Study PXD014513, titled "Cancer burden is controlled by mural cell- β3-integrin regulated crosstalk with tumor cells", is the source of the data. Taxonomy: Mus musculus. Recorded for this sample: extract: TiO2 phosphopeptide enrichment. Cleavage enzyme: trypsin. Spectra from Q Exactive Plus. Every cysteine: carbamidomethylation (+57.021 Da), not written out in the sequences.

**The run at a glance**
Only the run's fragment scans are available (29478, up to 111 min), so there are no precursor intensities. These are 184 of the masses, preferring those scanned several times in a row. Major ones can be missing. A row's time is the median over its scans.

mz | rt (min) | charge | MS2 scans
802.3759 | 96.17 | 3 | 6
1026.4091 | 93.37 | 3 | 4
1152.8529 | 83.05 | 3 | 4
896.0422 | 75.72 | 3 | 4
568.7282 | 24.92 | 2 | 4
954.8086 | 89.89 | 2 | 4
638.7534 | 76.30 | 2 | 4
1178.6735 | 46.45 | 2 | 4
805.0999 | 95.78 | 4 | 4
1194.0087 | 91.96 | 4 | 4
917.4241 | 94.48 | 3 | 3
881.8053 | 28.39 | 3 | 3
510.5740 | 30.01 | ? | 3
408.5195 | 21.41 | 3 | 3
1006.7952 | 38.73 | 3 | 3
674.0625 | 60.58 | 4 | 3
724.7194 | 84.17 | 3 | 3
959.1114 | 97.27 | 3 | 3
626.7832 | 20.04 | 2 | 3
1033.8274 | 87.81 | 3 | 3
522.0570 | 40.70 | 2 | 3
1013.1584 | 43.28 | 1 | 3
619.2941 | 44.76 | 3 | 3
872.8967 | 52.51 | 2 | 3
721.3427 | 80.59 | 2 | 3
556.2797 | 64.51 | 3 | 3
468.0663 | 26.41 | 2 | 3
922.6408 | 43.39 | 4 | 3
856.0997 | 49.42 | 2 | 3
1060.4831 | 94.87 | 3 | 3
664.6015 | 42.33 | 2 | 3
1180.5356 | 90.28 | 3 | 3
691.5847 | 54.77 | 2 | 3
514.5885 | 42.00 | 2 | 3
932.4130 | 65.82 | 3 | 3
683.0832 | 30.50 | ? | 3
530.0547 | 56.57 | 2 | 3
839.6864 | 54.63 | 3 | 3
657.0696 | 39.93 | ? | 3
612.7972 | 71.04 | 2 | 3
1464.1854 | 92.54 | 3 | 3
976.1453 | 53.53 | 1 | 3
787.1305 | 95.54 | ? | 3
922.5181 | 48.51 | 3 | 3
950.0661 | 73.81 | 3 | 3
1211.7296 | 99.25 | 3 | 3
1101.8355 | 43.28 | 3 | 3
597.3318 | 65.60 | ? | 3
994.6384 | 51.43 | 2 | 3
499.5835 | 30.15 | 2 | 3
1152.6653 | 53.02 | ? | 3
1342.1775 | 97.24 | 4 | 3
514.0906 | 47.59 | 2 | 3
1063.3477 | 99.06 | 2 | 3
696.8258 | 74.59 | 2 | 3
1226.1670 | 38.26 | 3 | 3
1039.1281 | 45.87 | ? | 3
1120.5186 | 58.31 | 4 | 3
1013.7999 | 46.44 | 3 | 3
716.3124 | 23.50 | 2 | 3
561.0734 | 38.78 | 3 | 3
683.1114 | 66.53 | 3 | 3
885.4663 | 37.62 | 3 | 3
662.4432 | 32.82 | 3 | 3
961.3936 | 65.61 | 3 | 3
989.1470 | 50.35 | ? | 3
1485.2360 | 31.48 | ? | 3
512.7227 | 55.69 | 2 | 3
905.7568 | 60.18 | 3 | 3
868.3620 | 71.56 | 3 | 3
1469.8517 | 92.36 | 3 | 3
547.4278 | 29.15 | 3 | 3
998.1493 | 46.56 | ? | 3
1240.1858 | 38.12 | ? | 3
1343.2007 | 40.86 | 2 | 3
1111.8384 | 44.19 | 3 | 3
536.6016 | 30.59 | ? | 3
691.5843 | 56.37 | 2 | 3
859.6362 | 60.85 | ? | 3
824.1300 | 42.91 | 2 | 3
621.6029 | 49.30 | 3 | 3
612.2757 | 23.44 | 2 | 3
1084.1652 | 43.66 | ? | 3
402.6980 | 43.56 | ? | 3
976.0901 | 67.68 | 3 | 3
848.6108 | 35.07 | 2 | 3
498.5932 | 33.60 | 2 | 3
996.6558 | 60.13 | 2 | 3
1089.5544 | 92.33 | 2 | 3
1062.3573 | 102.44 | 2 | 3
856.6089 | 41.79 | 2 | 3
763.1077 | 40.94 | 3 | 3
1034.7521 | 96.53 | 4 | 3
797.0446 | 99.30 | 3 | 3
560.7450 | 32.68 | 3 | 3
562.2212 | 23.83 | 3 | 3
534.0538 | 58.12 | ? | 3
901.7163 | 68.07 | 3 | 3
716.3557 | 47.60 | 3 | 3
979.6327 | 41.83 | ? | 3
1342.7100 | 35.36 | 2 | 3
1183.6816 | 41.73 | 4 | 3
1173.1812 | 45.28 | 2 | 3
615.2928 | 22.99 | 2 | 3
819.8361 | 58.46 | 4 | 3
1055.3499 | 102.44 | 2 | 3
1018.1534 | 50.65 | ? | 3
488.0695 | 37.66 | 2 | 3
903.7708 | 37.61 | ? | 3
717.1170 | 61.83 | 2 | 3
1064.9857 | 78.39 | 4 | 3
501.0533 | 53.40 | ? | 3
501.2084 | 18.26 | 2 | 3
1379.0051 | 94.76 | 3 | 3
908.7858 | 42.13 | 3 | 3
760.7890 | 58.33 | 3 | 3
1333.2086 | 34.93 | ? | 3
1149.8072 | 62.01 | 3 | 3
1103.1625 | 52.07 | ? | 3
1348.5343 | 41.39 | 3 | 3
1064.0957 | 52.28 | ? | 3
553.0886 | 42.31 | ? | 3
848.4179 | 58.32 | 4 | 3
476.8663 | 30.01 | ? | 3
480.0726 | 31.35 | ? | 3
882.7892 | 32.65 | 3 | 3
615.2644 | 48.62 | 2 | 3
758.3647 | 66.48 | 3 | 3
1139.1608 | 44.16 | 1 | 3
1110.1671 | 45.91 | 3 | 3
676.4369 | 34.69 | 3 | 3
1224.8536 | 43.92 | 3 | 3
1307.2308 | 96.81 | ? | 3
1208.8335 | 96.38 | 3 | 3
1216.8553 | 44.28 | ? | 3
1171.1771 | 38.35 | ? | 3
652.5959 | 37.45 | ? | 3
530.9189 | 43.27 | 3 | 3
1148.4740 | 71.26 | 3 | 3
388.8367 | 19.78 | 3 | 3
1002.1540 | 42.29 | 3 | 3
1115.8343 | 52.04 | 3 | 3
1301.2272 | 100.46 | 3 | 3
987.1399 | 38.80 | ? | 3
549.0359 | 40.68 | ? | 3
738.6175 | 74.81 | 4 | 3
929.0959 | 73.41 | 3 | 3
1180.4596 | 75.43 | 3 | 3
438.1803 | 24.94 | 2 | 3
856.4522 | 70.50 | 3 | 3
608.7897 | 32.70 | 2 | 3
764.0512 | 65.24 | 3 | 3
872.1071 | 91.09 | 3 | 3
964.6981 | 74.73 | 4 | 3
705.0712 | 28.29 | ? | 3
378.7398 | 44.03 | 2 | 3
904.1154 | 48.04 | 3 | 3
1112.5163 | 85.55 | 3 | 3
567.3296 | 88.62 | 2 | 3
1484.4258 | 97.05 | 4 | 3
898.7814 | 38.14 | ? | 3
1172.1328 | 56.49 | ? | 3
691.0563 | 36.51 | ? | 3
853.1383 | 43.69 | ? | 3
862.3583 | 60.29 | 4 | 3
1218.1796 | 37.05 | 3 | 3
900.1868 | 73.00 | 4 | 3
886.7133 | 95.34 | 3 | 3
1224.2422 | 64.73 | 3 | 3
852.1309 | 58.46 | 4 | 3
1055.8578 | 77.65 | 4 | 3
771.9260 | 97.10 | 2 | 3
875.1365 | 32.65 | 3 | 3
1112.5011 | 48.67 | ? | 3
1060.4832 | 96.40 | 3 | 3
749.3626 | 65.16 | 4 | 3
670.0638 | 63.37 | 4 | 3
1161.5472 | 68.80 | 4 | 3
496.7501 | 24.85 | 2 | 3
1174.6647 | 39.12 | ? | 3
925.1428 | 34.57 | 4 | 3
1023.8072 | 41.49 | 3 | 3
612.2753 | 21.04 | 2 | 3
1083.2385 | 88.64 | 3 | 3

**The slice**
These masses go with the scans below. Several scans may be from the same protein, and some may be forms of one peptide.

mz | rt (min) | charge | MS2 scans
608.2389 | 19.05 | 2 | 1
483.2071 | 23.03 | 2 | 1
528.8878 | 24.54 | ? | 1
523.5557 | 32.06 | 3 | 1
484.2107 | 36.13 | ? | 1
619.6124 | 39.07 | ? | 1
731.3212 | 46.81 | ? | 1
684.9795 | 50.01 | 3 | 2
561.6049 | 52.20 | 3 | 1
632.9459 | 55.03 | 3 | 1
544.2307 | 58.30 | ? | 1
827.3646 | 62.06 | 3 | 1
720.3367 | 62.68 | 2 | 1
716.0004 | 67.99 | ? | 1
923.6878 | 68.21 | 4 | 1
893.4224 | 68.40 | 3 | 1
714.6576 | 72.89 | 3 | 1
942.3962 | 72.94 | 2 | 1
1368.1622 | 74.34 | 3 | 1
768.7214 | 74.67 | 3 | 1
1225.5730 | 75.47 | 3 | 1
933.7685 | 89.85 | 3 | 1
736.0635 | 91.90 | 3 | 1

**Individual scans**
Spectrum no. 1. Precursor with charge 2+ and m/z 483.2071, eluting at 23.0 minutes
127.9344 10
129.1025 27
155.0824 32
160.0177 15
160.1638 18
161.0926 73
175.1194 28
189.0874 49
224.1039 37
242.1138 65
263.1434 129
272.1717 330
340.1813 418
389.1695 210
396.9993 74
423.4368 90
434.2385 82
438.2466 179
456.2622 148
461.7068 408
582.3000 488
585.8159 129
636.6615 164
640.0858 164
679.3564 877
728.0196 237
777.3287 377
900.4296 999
Top hit: TSPGS(+79.97)PSPR
Conf.: 85%
Next best: TSPGSPS(+79.97)PR - 10%
From: LIM domain only 7 (Lmo7, E9PYF4)
Peak annotations, taking the likeliest candidate:
m/z 155.0824: int(PG)
m/z 161.0926: a2
m/z 175.1194: y1
m/z 189.0874: b2
m/z 224.1039: int(SPG-18)
m/z 242.1138: int(SPG)
m/z 263.1434: y5-98(2+)
m/z 272.1717: y2
m/z 340.1813: y7-98(2+)
m/z 389.1695: y7(2+)
m/z 438.2466: y4-18
m/z 456.2622: y4
m/z 582.3000: y6-98
m/z 679.3564: y7-98
m/z 777.3287: y7

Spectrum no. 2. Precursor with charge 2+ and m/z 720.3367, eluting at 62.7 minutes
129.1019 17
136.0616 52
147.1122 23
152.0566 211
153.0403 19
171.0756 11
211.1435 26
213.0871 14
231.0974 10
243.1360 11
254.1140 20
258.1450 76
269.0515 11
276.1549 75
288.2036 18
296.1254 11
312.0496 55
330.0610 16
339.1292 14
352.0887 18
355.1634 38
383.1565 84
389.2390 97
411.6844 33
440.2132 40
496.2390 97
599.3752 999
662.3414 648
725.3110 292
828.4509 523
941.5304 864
Top hit: S(+79.97)TTELNDPLIEK
Conf.: 50%
Next best: ST(+79.97)TELNDPLIEK - 45%
From: LIM domain only 7 (Lmo7, E9PYF4)
Peak annotations, taking the likeliest candidate:
m/z 129.1019: y1-18
m/z 147.1122: y1
m/z 171.0756: b2-98
m/z 211.1435: int(PL)
m/z 213.0871: int(DP)
m/z 231.0974: int(TE)
m/z 243.1360: int(EL)
m/z 258.1450: y2-18
m/z 269.0515: b2
m/z 276.1549: y2
m/z 352.0887: b3-18
m/z 389.2390: y3
m/z 440.2132: int(LNDP)
m/z 599.3752: y5
m/z 828.4509: y7
m/z 941.5304: y8

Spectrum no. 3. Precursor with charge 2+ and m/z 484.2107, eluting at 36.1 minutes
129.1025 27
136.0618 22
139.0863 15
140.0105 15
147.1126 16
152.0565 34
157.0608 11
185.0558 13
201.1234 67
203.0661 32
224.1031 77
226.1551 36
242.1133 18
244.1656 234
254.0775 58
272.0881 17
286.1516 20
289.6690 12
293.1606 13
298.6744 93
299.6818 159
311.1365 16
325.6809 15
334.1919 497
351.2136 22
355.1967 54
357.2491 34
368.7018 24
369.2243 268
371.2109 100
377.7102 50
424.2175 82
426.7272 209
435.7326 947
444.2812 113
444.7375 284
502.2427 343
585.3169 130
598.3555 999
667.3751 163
Top hit: DSS(+79.97)PGSLPK
Conf.: 99%
Next best: none found
From: Probable ATP-dependent RNA helicase DDX20 (Ddx20, Q9JJY4)
Peak annotations:
m/z 129.1025: y1-18
m/z 147.1126: y1
m/z 185.0558: b2-18
m/z 201.1234: int(SL)
m/z 203.0661: b2
m/z 224.1031: int(PGS-18)
m/z 226.1551: y2-18
m/z 242.1133: int(PGS)
m/z 244.1656: y2
m/z 272.0881: b3-98
m/z 299.6818: y6(2+)
m/z 334.1919: y7-98(2+)
m/z 355.1967: int(PGSL)
m/z 357.2491: y3
m/z 377.7102: y8-98(2+)
m/z 444.2812: y4
m/z 598.3555: y6
m/z 667.3751: y7-98

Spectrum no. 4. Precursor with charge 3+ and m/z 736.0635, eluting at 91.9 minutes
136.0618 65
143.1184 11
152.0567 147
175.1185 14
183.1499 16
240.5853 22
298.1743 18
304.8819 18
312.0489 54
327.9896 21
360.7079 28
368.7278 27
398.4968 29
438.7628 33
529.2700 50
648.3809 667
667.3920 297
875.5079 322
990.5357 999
Top hit: INRLST(+79.97)PIAGLDNINVFLR
Conf.: 55%
Next best: INRLS(+79.97)TPIAGLDNINVFLR - 35%
From: LIM domain only 7 (Lmo7, E9PYF4)
Peak annotations, taking the likeliest candidate:
m/z 175.1185: y1
m/z 648.3809: y5
m/z 667.3920: b6-98
m/z 875.5079: y7
m/z 990.5357: y8

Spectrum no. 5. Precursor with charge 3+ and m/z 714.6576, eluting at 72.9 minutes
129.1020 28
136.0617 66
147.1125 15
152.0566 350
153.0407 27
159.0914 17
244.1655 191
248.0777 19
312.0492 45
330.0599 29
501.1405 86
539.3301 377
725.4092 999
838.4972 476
Top hit: RPTLAWLEDS(+79.97)SSCSDIPK
Conf.: 25%
Next best: RPTLAWLEDSSSCS(+79.97)DIPK - 25%; RPTLAWLEDSSS(+79.97)CSDIPK - 20%; RPTLAWLEDSS(+79.97)SCSDIPK - 20%
From: Dual E2 ubiquitin-conjugating enzyme/E3 ubiquitin-protein ligase BIRC6 (Birc6, O88738)
Peak annotations, taking the likeliest candidate:
m/z 129.1020: y1-18
m/z 147.1125: y1
m/z 159.0914: immonium W
m/z 244.1655: y2
m/z 539.3301: b5
m/z 725.4092: b6
m/z 838.4972: b7

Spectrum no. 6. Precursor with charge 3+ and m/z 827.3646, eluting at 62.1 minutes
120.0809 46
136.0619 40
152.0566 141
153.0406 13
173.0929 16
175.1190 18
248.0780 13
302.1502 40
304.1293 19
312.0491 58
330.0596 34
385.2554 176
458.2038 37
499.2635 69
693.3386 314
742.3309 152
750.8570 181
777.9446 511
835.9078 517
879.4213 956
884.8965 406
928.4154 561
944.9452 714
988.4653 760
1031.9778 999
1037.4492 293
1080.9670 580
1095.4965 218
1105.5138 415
Top hit: ATFSSMSGLDSVSDSGEGRGS(+79.97)PLR
Conf.: 75%
Next best: ATFSSMSGLDSVSDS(+79.97)GEGRGSPLR - 15%
From: LIM domain only 7 (Lmo7, E9PYF4)
Peak annotations, taking the likeliest candidate:
m/z 120.0809: immonium F
m/z 173.0929: b2
m/z 175.1190: y1
m/z 302.1502: b3-18
m/z 385.2554: y3
m/z 499.2635: y10-98(2+)
m/z 693.3386: y14-98(2+)
m/z 742.3309: y14(2+)
m/z 750.8570: y15-98(2+)
m/z 835.9078: y17-98(2+)
m/z 879.4213: y18-98(2+)
m/z 884.8965: y17(2+)
m/z 928.4154: y18(2+)
m/z 944.9452: y19-98(2+)
m/z 988.4653: y20-98(2+)
m/z 1031.9778: y21-98(2+)
m/z 1037.4492: y20(2+)
m/z 1080.9670: y21(2+)
m/z 1095.4965: y10
m/z 1105.5138: y22-98(2+)

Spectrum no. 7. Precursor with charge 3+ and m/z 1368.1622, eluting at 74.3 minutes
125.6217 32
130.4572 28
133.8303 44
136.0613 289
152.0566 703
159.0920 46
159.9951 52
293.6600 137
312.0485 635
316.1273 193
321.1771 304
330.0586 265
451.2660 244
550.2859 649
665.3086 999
Top hit: WELFDQHEES(+79.97)EEEENQNQEEES(+79.97)EDEEDTQSSK
Conf.: 55%
Next best: none of these - 45%
From: U2 snRNP-associated SURP motif-containing protein (U2surp, Q6NV83), if the peptide is right
Peak annotations:
m/z 159.0920: immonium W
m/z 316.1273: b2
m/z 321.1771: y3
m/z 550.2859: y5
m/z 665.3086: y6

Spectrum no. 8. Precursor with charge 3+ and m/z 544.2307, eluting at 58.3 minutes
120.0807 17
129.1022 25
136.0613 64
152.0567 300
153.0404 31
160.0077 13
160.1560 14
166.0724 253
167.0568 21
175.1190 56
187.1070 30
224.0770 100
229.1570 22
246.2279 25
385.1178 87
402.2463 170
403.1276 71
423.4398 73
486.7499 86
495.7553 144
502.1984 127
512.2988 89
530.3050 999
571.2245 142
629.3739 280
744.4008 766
Top hit: S(+79.97)MSDVSAEDVQNLR
Conf.: 50%
Next best: SMS(+79.97)DVSAEDVQNLR - 40%
From: LIM domain only 7 (Lmo7, E9PYF4)
Peak annotations, taking the likeliest candidate:
m/z 175.1190: y1
m/z 187.1070: int(VS)
m/z 402.2463: y3
m/z 403.1276: b4-98
m/z 502.1984: b5-98
m/z 530.3050: y4
m/z 629.3739: y5
m/z 744.4008: y6

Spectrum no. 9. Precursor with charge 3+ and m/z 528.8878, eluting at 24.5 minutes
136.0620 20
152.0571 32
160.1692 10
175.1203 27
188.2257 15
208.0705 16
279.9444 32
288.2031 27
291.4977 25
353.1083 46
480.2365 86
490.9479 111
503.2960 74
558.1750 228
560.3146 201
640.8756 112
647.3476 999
Top hit: SHS(+79.97)PSM(+15.99)SQSGSQLR
Conf.: 60%
Next best: S(+79.97)HSPSM(+15.99)SQSGSQLR - 15%; SHSPS(+79.97)M(+15.99)SQSGSQLR - 10%; SHSPSM(+15.99)S(+79.97)QSGSQLR - 5%
From: LIM domain only 7 (Lmo7, E9PYF4)
Peak annotations, taking the likeliest candidate:
m/z 175.1203: y1
m/z 288.2031: y2
m/z 353.1083: b6-18(2+)
m/z 503.2960: y4
m/z 558.1750: b5-18
m/z 560.3146: y5
m/z 647.3476: y6

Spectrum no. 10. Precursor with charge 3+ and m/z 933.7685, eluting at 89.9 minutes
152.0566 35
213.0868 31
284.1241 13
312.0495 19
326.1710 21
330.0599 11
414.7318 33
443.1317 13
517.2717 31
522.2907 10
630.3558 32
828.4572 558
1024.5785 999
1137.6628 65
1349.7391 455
Top hit: S(+79.97)QFFEQGSSDSVAPDLPVPTLSAPSR
Conf.: 80%
Next best: none of these - 20%
From: LIM domain only 7 (Lmo7, E9PYF4), if the peptide is right
Peak annotations:
m/z 213.0868: int(PD)
m/z 284.1241: int(APD)
m/z 326.1710: int(PDL)
m/z 414.7318: y8(2+)
m/z 443.1317: b3
m/z 517.2717: y5
m/z 522.2907: int(PDLPV)
m/z 630.3558: y6
m/z 828.4572: y8
m/z 1024.5785: y10
m/z 1137.6628: y11
m/z 1349.7391: y13

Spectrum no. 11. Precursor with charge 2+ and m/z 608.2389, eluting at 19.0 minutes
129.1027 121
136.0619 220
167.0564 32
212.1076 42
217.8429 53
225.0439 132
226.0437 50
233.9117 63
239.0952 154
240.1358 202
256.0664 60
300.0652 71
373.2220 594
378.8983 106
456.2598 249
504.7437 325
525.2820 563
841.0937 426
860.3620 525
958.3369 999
Top hit: EKDECT(+79.97)PTR
Conf.: 90%
Next best: none found
From: U2 snRNP-associated SURP motif-containing protein (U2surp, Q6NV83)
Peak annotations:
m/z 240.1358: b2-18
m/z 373.2220: y3
m/z 456.2598: y4-98
m/z 860.3620: y7-98
m/z 958.3369: y7

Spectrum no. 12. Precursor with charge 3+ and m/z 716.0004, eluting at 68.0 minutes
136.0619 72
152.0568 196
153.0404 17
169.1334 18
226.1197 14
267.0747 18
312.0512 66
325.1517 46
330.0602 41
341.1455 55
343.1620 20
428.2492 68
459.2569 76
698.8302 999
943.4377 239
Top hit: S(+79.97)VSSIPVPQDIMDTHPASGK
Conf.: 65%
Next best: SVSS(+79.97)IPVPQDIMDTHPASGK - 10%; SVS(+79.97)SIPVPQDIMDTHPASGK - 10%
From: Autophagy-related protein 16-1 (Atg16l1, Q8C0J2)
Peak annotations, taking the likeliest candidate:
m/z 226.1197: int(PQ)
m/z 267.0747: b2
m/z 341.1455: int(PQD)
m/z 343.1620: b4-98
m/z 459.2569: y5
m/z 698.8302: y13(2+)
m/z 943.4377: y9

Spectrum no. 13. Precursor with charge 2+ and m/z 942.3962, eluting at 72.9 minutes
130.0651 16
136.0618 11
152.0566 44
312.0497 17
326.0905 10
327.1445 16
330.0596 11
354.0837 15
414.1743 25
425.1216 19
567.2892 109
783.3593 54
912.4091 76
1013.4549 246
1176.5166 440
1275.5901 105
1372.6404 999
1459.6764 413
Top hit: S(+79.97)WASPVYTETDGTFSR
Conf.: 99%
Next best: none found
From: a variant or close relative of LIM domain only 7 (Lmo7, E9PYF4)
Peak annotations:
m/z 326.0905: a2
m/z 327.1445: b3-98
m/z 354.0837: b2
m/z 414.1743: b4-98
m/z 425.1216: b3
m/z 567.2892: y5
m/z 783.3593: y7
m/z 912.4091: y8
m/z 1013.4549: y9
m/z 1176.5166: y10
m/z 1275.5901: y11
m/z 1372.6404: y12
m/z 1459.6764: y13

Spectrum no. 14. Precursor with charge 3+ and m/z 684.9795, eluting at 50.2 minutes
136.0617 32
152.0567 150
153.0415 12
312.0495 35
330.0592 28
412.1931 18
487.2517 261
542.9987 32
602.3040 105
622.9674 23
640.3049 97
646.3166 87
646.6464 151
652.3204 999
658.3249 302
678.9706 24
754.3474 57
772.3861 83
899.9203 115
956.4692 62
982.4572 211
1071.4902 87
Top hit: RGES(+79.97)LDNLDSQRPGSWR
Conf.: 90%
Next best: none found
From: LIM domain only 7 (Lmo7, E9PYF4)
Peak annotations:
m/z 412.1931: b4-98
m/z 487.2517: y8(2+)
m/z 602.3040: y5
m/z 640.3049: b6-98
m/z 652.3204: parent-98(3+)
m/z 658.3249: y11(2+)
m/z 678.9706: parent-18(3+)
m/z 754.3474: b7-98
m/z 772.3861: y13(2+)
m/z 899.9203: y16-98(2+)
m/z 956.4692: y8-17
m/z 982.4572: b9-98
m/z 1071.4902: y9-17

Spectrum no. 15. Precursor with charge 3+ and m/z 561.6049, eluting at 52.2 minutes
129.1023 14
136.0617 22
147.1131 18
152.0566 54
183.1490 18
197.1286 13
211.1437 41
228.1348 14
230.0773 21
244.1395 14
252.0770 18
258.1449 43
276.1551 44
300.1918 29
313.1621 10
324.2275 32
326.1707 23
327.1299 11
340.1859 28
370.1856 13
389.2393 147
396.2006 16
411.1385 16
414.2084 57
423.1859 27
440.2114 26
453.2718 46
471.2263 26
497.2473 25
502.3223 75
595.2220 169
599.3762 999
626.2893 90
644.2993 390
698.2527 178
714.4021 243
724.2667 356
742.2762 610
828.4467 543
Top hit: SRS(+79.97)TTELNDPLIEK
Conf.: 95%
Next best: none found
From: LIM domain only 7 (Lmo7, E9PYF4)
Peak annotations:
m/z 129.1023: y1-18
m/z 147.1131: y1
m/z 183.1490: int(PL-28)
m/z 211.1437: int(PL)
m/z 228.1348: int(LN)
m/z 230.0773: int(ND)
m/z 244.1395: b2
m/z 258.1449: y2-18
m/z 276.1551: y2
m/z 300.1918: y5(2+)
m/z 313.1621: b3-98
m/z 324.2275: int(PLI)
m/z 326.1707: int(DPL)
m/z 327.1299: int(NDP)
m/z 389.2393: y3
m/z 411.1385: b3
m/z 414.2084: b4-98
m/z 440.2114: int(LNDP)
m/z 453.2718: int(PLIE)
m/z 502.3223: y4
m/z 595.2220: b5-18
m/z 599.3762: y5
m/z 644.2993: b6-98
m/z 714.4021: y6
m/z 724.2667: b6-18
m/z 742.2762: b6
m/z 828.4467: y7

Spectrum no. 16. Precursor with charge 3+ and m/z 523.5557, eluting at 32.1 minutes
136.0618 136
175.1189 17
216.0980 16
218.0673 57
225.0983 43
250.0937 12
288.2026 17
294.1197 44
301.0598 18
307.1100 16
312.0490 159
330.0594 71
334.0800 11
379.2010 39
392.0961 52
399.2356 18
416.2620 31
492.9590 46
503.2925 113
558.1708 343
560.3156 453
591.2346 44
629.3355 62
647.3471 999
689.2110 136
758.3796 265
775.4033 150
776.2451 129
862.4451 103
Top hit: SHS(+79.97)PSMSQSGSQLR
Conf.: 98%
Next best: none found
From: LIM domain only 7 (Lmo7, E9PYF4)
Peak annotations:
m/z 175.1189: y1
m/z 216.0980: int(SQ)
m/z 225.0983: b2
m/z 288.2026: y2
m/z 294.1197: b3-98
m/z 379.2010: y7-18(2+)
m/z 392.0961: b3
m/z 399.2356: y3-17
m/z 416.2620: y3
m/z 503.2925: y4
m/z 558.1708: b5-18
m/z 560.3156: y5
m/z 629.3355: y6-18
m/z 647.3471: y6
m/z 689.2110: b6-18
m/z 758.3796: y7-17
m/z 775.4033: y7
m/z 776.2451: b7-18
m/z 862.4451: y8

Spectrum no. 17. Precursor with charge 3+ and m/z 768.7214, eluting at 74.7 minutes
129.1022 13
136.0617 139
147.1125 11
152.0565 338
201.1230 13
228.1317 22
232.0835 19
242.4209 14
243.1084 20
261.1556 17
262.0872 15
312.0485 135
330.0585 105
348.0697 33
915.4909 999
Top hit: TCSVESLSAINQVEALNNLNK
Conf.: 60%
Next best: none of these - 40%
From: Dual E2 ubiquitin-conjugating enzyme/E3 ubiquitin-protein ligase BIRC6 (Birc6, O88738), if the peptide is right
Peak annotations:
m/z 129.1022: y1-18
m/z 147.1125: y1
m/z 201.1230: int(SL)
m/z 243.1084: int(NQ)
m/z 261.1556: y2
m/z 262.0872: b2
m/z 915.4909: y8

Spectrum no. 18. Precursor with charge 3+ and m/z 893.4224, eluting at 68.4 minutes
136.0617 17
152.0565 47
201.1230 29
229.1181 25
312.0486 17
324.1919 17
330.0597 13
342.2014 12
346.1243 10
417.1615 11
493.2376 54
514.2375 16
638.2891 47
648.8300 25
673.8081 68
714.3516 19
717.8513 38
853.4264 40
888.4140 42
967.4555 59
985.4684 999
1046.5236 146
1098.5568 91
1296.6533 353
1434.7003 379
Top hit: EVIATEDVASLSS(+79.97)PTLPSSSLSHDR
Conf.: 50%
Next best: EVIATEDVAS(+79.97)LSSPTLPSSSLSHDR - 20%; EVIAT(+79.97)EDVASLSSPTLPSSSLSHDR - 10%; EVIATEDVASLS(+79.97)SPTLPSSSLSHDR - 5%
From: LIM domain only 7 (Lmo7, E9PYF4)
Peak annotations, taking the likeliest candidate:
m/z 201.1230: a2
m/z 229.1181: b2
m/z 324.1919: b3-18
m/z 342.2014: b3
m/z 346.1243: int(TED)
m/z 417.1615: int(ATED)
m/z 493.2376: y9(2+)
m/z 514.2375: y4
m/z 648.8300: y12(2+)
m/z 714.3516: y6
m/z 888.4140: y8
m/z 967.4555: y9-18
m/z 985.4684: y9
m/z 1098.5568: y10
m/z 1296.6533: y12

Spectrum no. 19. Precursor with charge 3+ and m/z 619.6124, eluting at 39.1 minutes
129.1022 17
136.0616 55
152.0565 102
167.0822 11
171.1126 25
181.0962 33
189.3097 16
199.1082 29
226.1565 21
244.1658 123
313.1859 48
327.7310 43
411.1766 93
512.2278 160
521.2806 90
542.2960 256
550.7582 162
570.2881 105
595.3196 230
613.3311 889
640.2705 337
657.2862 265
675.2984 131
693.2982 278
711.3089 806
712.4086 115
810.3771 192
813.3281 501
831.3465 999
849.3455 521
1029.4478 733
Top hit: AAMHTYSSPTVATQS(+79.97)PK
Conf.: 99%
Next best: none found
From: Probable ATP-dependent RNA helicase DDX20 (Ddx20, Q9JJY4)
Peak annotations:
m/z 129.1022: y1-18
m/z 171.1126: int(VA)
m/z 181.0962: int(PT-18)
m/z 199.1082: int(PT)
m/z 226.1565: y2-18
m/z 244.1658: y2
m/z 313.1859: y3-98
m/z 411.1766: b4
m/z 512.2278: b5
m/z 542.2960: y5-98
m/z 613.3311: y6-98
m/z 640.2705: y5
m/z 657.2862: b6-18
m/z 675.2984: b6
m/z 693.2982: y6-18
m/z 711.3089: y6
m/z 712.4086: y7-98
m/z 810.3771: y7
m/z 831.3465: b8-18
m/z 1029.4478: b10-18

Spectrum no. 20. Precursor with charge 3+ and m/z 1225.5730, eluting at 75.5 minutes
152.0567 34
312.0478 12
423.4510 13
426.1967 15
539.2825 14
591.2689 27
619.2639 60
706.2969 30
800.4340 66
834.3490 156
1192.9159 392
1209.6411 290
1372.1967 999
Top hit: (-17.03)-QSPWHSQPAGVYASSS(+79.97)VQDFSRPPPQLLSTSNR
Conf.: 20%
Next best: (-17.03)-QSPWHSQPAGVYAS(+79.97)SSVQDFSRPPPQLLSTSNR - 20%; (-17.03)-QSPWHSQPAGVYASS(+79.97)SVQDFSRPPPQLLSTSNR - 20%; none of these - 40%
From: LIM domain only 7 (Lmo7, E9PYF4), if the peptide is right
Peak annotations, taking the likeliest candidate:
m/z 591.2689: a5
m/z 619.2639: b5
m/z 706.2969: b6
m/z 800.4340: y14(2+)
m/z 834.3490: b7
m/z 1192.9159: parent-98(3+)
m/z 1209.6411: y11
m/z 1372.1967: y26-98(2+)

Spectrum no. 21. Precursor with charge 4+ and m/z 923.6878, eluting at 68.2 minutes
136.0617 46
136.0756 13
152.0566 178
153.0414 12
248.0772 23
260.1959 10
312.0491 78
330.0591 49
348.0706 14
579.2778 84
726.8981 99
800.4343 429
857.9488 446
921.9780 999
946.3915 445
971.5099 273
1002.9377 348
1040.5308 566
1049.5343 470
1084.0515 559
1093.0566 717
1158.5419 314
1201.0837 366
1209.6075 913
Top hit: QSPWHSQPAGVYASSS(+79.97)VQDFSRPPPQLLSTSNR
Conf.: 25%
Next best: QSPWHSQPAGVYASS(+79.97)SVQDFSRPPPQLLSTSNR - 20%; QSPWHSQPAGVYAS(+79.97)SSVQDFSRPPPQLLSTSNR - 5%; none of these - 50%
From: LIM domain only 7 (Lmo7, E9PYF4), if the peptide is right
Peak annotations, taking the likeliest candidate:
m/z 136.0756: immonium Y
m/z 579.2778: b11-18(2+)
m/z 726.8981: y13(2+)
m/z 800.4343: y14(2+)
m/z 857.9488: y15(2+)
m/z 921.9780: y16(2+)
m/z 971.5099: y17(2+)
m/z 1049.5343: y19-98(2+)
m/z 1093.0566: y20-98(2+)
m/z 1158.5419: b11-17

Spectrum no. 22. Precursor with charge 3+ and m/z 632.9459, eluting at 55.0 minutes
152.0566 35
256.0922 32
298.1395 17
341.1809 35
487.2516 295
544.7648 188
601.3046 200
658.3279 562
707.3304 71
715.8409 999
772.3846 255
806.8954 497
Against scan 14, the neutral mass is about 156.10 Da lighter. Recurring here: that scan's y8(2+), y11(2+) and y13(2+).
Top hit: GES(+79.97)LDNLDSQRPGSWR
Conf.: 90%
Next best: none found
From: LIM domain only 7 (Lmo7, E9PYF4)
Peak annotations:
m/z 256.0922: b3-98
m/z 487.2516: y8(2+)
m/z 544.7648: y9(2+)
m/z 601.3046: y10(2+)
m/z 658.3279: y11(2+)
m/z 707.3304: y12-17(2+)
m/z 715.8409: y12(2+)
m/z 772.3846: y13(2+)
m/z 806.8954: y14-98(2+)

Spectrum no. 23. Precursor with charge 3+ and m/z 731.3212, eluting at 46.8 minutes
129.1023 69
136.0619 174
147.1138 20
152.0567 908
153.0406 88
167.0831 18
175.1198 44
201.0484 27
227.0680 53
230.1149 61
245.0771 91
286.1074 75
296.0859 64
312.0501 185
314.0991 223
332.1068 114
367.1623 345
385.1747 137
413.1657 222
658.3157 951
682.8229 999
Top hit: EDSVVAETQLAS(+79.97)HSPEEQR
Conf.: 60%
Next best: EDSVVAETQLASHS(+79.97)PEEQR - 15%; EDSVVAET(+79.97)QLASHSPEEQR - 10%
From: LIM domain only 7 (Lmo7, E9PYF4)
Peak annotations, taking the likeliest candidate:
m/z 175.1198: y1
m/z 227.0680: b2-18
m/z 230.1149: int(TQ)
m/z 245.0771: b2
m/z 314.0991: b3-18
m/z 332.1068: b3
m/z 413.1657: b4-18
m/z 658.3157: y5
m/z 682.8229: y12-98(2+)

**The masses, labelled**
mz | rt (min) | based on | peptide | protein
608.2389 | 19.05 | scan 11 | EKDECT(+79.97)PTR | U2surp
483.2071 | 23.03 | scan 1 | TSPGS(+79.97)PSPR (site uncertain) | Lmo7
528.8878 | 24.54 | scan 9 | SHS(+79.97)PSM(+15.99)SQSGSQLR (site uncertain) | Lmo7
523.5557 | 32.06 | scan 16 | SHS(+79.97)PSMSQSGSQLR | Lmo7
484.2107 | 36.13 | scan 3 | DSS(+79.97)PGSLPK | Ddx20
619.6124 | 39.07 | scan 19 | AAMHTYSSPTVATQS(+79.97)PK | Ddx20
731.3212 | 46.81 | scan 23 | EDSVVAETQLAS(+79.97)HSPEEQR (site uncertain) | Lmo7
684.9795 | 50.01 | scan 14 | RGES(+79.97)LDNLDSQRPGSWR | Lmo7
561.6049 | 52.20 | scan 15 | SRS(+79.97)TTELNDPLIEK | Lmo7
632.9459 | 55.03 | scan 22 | GES(+79.97)LDNLDSQRPGSWR | Lmo7
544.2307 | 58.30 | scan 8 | S(+79.97)MSDVSAEDVQNLR (site uncertain) | Lmo7
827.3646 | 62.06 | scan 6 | ATFSSMSGLDSVSDSGEGRGS(+79.97)PLR (site uncertain) | Lmo7
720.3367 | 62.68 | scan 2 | S(+79.97)TTELNDPLIEK (site uncertain) | Lmo7
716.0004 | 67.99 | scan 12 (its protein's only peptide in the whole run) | S(+79.97)VSSIPVPQDIMDTHPASGK (site uncertain) | Atg16l1 (rests on one peptide)
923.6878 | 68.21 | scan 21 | QSPWHSQPAGVYASSS(+79.97)VQDFSRPPPQLLSTSNR (only a guess) | Lmo7, if the peptide is right
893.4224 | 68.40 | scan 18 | EVIATEDVASLSS(+79.97)PTLPSSSLSHDR (site uncertain) | Lmo7
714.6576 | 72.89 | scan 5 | RPTLAWLEDS(+79.97)SSCSDIPK (site uncertain) | Birc6
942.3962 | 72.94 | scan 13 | S(+79.97)WASPVYTETDGTFSR | a variant or close relative of Lmo7
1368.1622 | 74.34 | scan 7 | WELFDQHEES(+79.97)EEEENQNQEEES(+79.97)EDEEDTQSSK (uncertain) | U2surp, if the peptide is right
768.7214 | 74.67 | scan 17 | TCSVESLSAINQVEALNNLNK (uncertain) | Birc6, if the peptide is right
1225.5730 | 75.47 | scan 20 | (-17.03)-QSPWHSQPAGVYASSS(+79.97)VQDFSRPPPQLLSTSNR (only a guess) | Lmo7, if the peptide is right
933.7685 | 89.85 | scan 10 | S(+79.97)QFFEQGSSDSVAPDLPVPTLSAPSR (uncertain) | Lmo7, if the peptide is right
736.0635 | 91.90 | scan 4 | INRLST(+79.97)PIAGLDNINVFLR (site uncertain) | Lmo7

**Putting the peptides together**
- Scans 1, 2, 4, 6, 8, 9, 13, 14, 15, 16, 18, 22 and 23: 12 peptides of LIM domain only 7 (Lmo7, E9PYF4) or of its close relatives. Scans 10, 20 and 21 may belong here too.
- Scans 3 and 19: 2 peptides of Probable ATP-dependent RNA helicase DDX20 (Ddx20, Q9JJY4). These scans cover residues 458-474 and 567-575 of its 825 residues.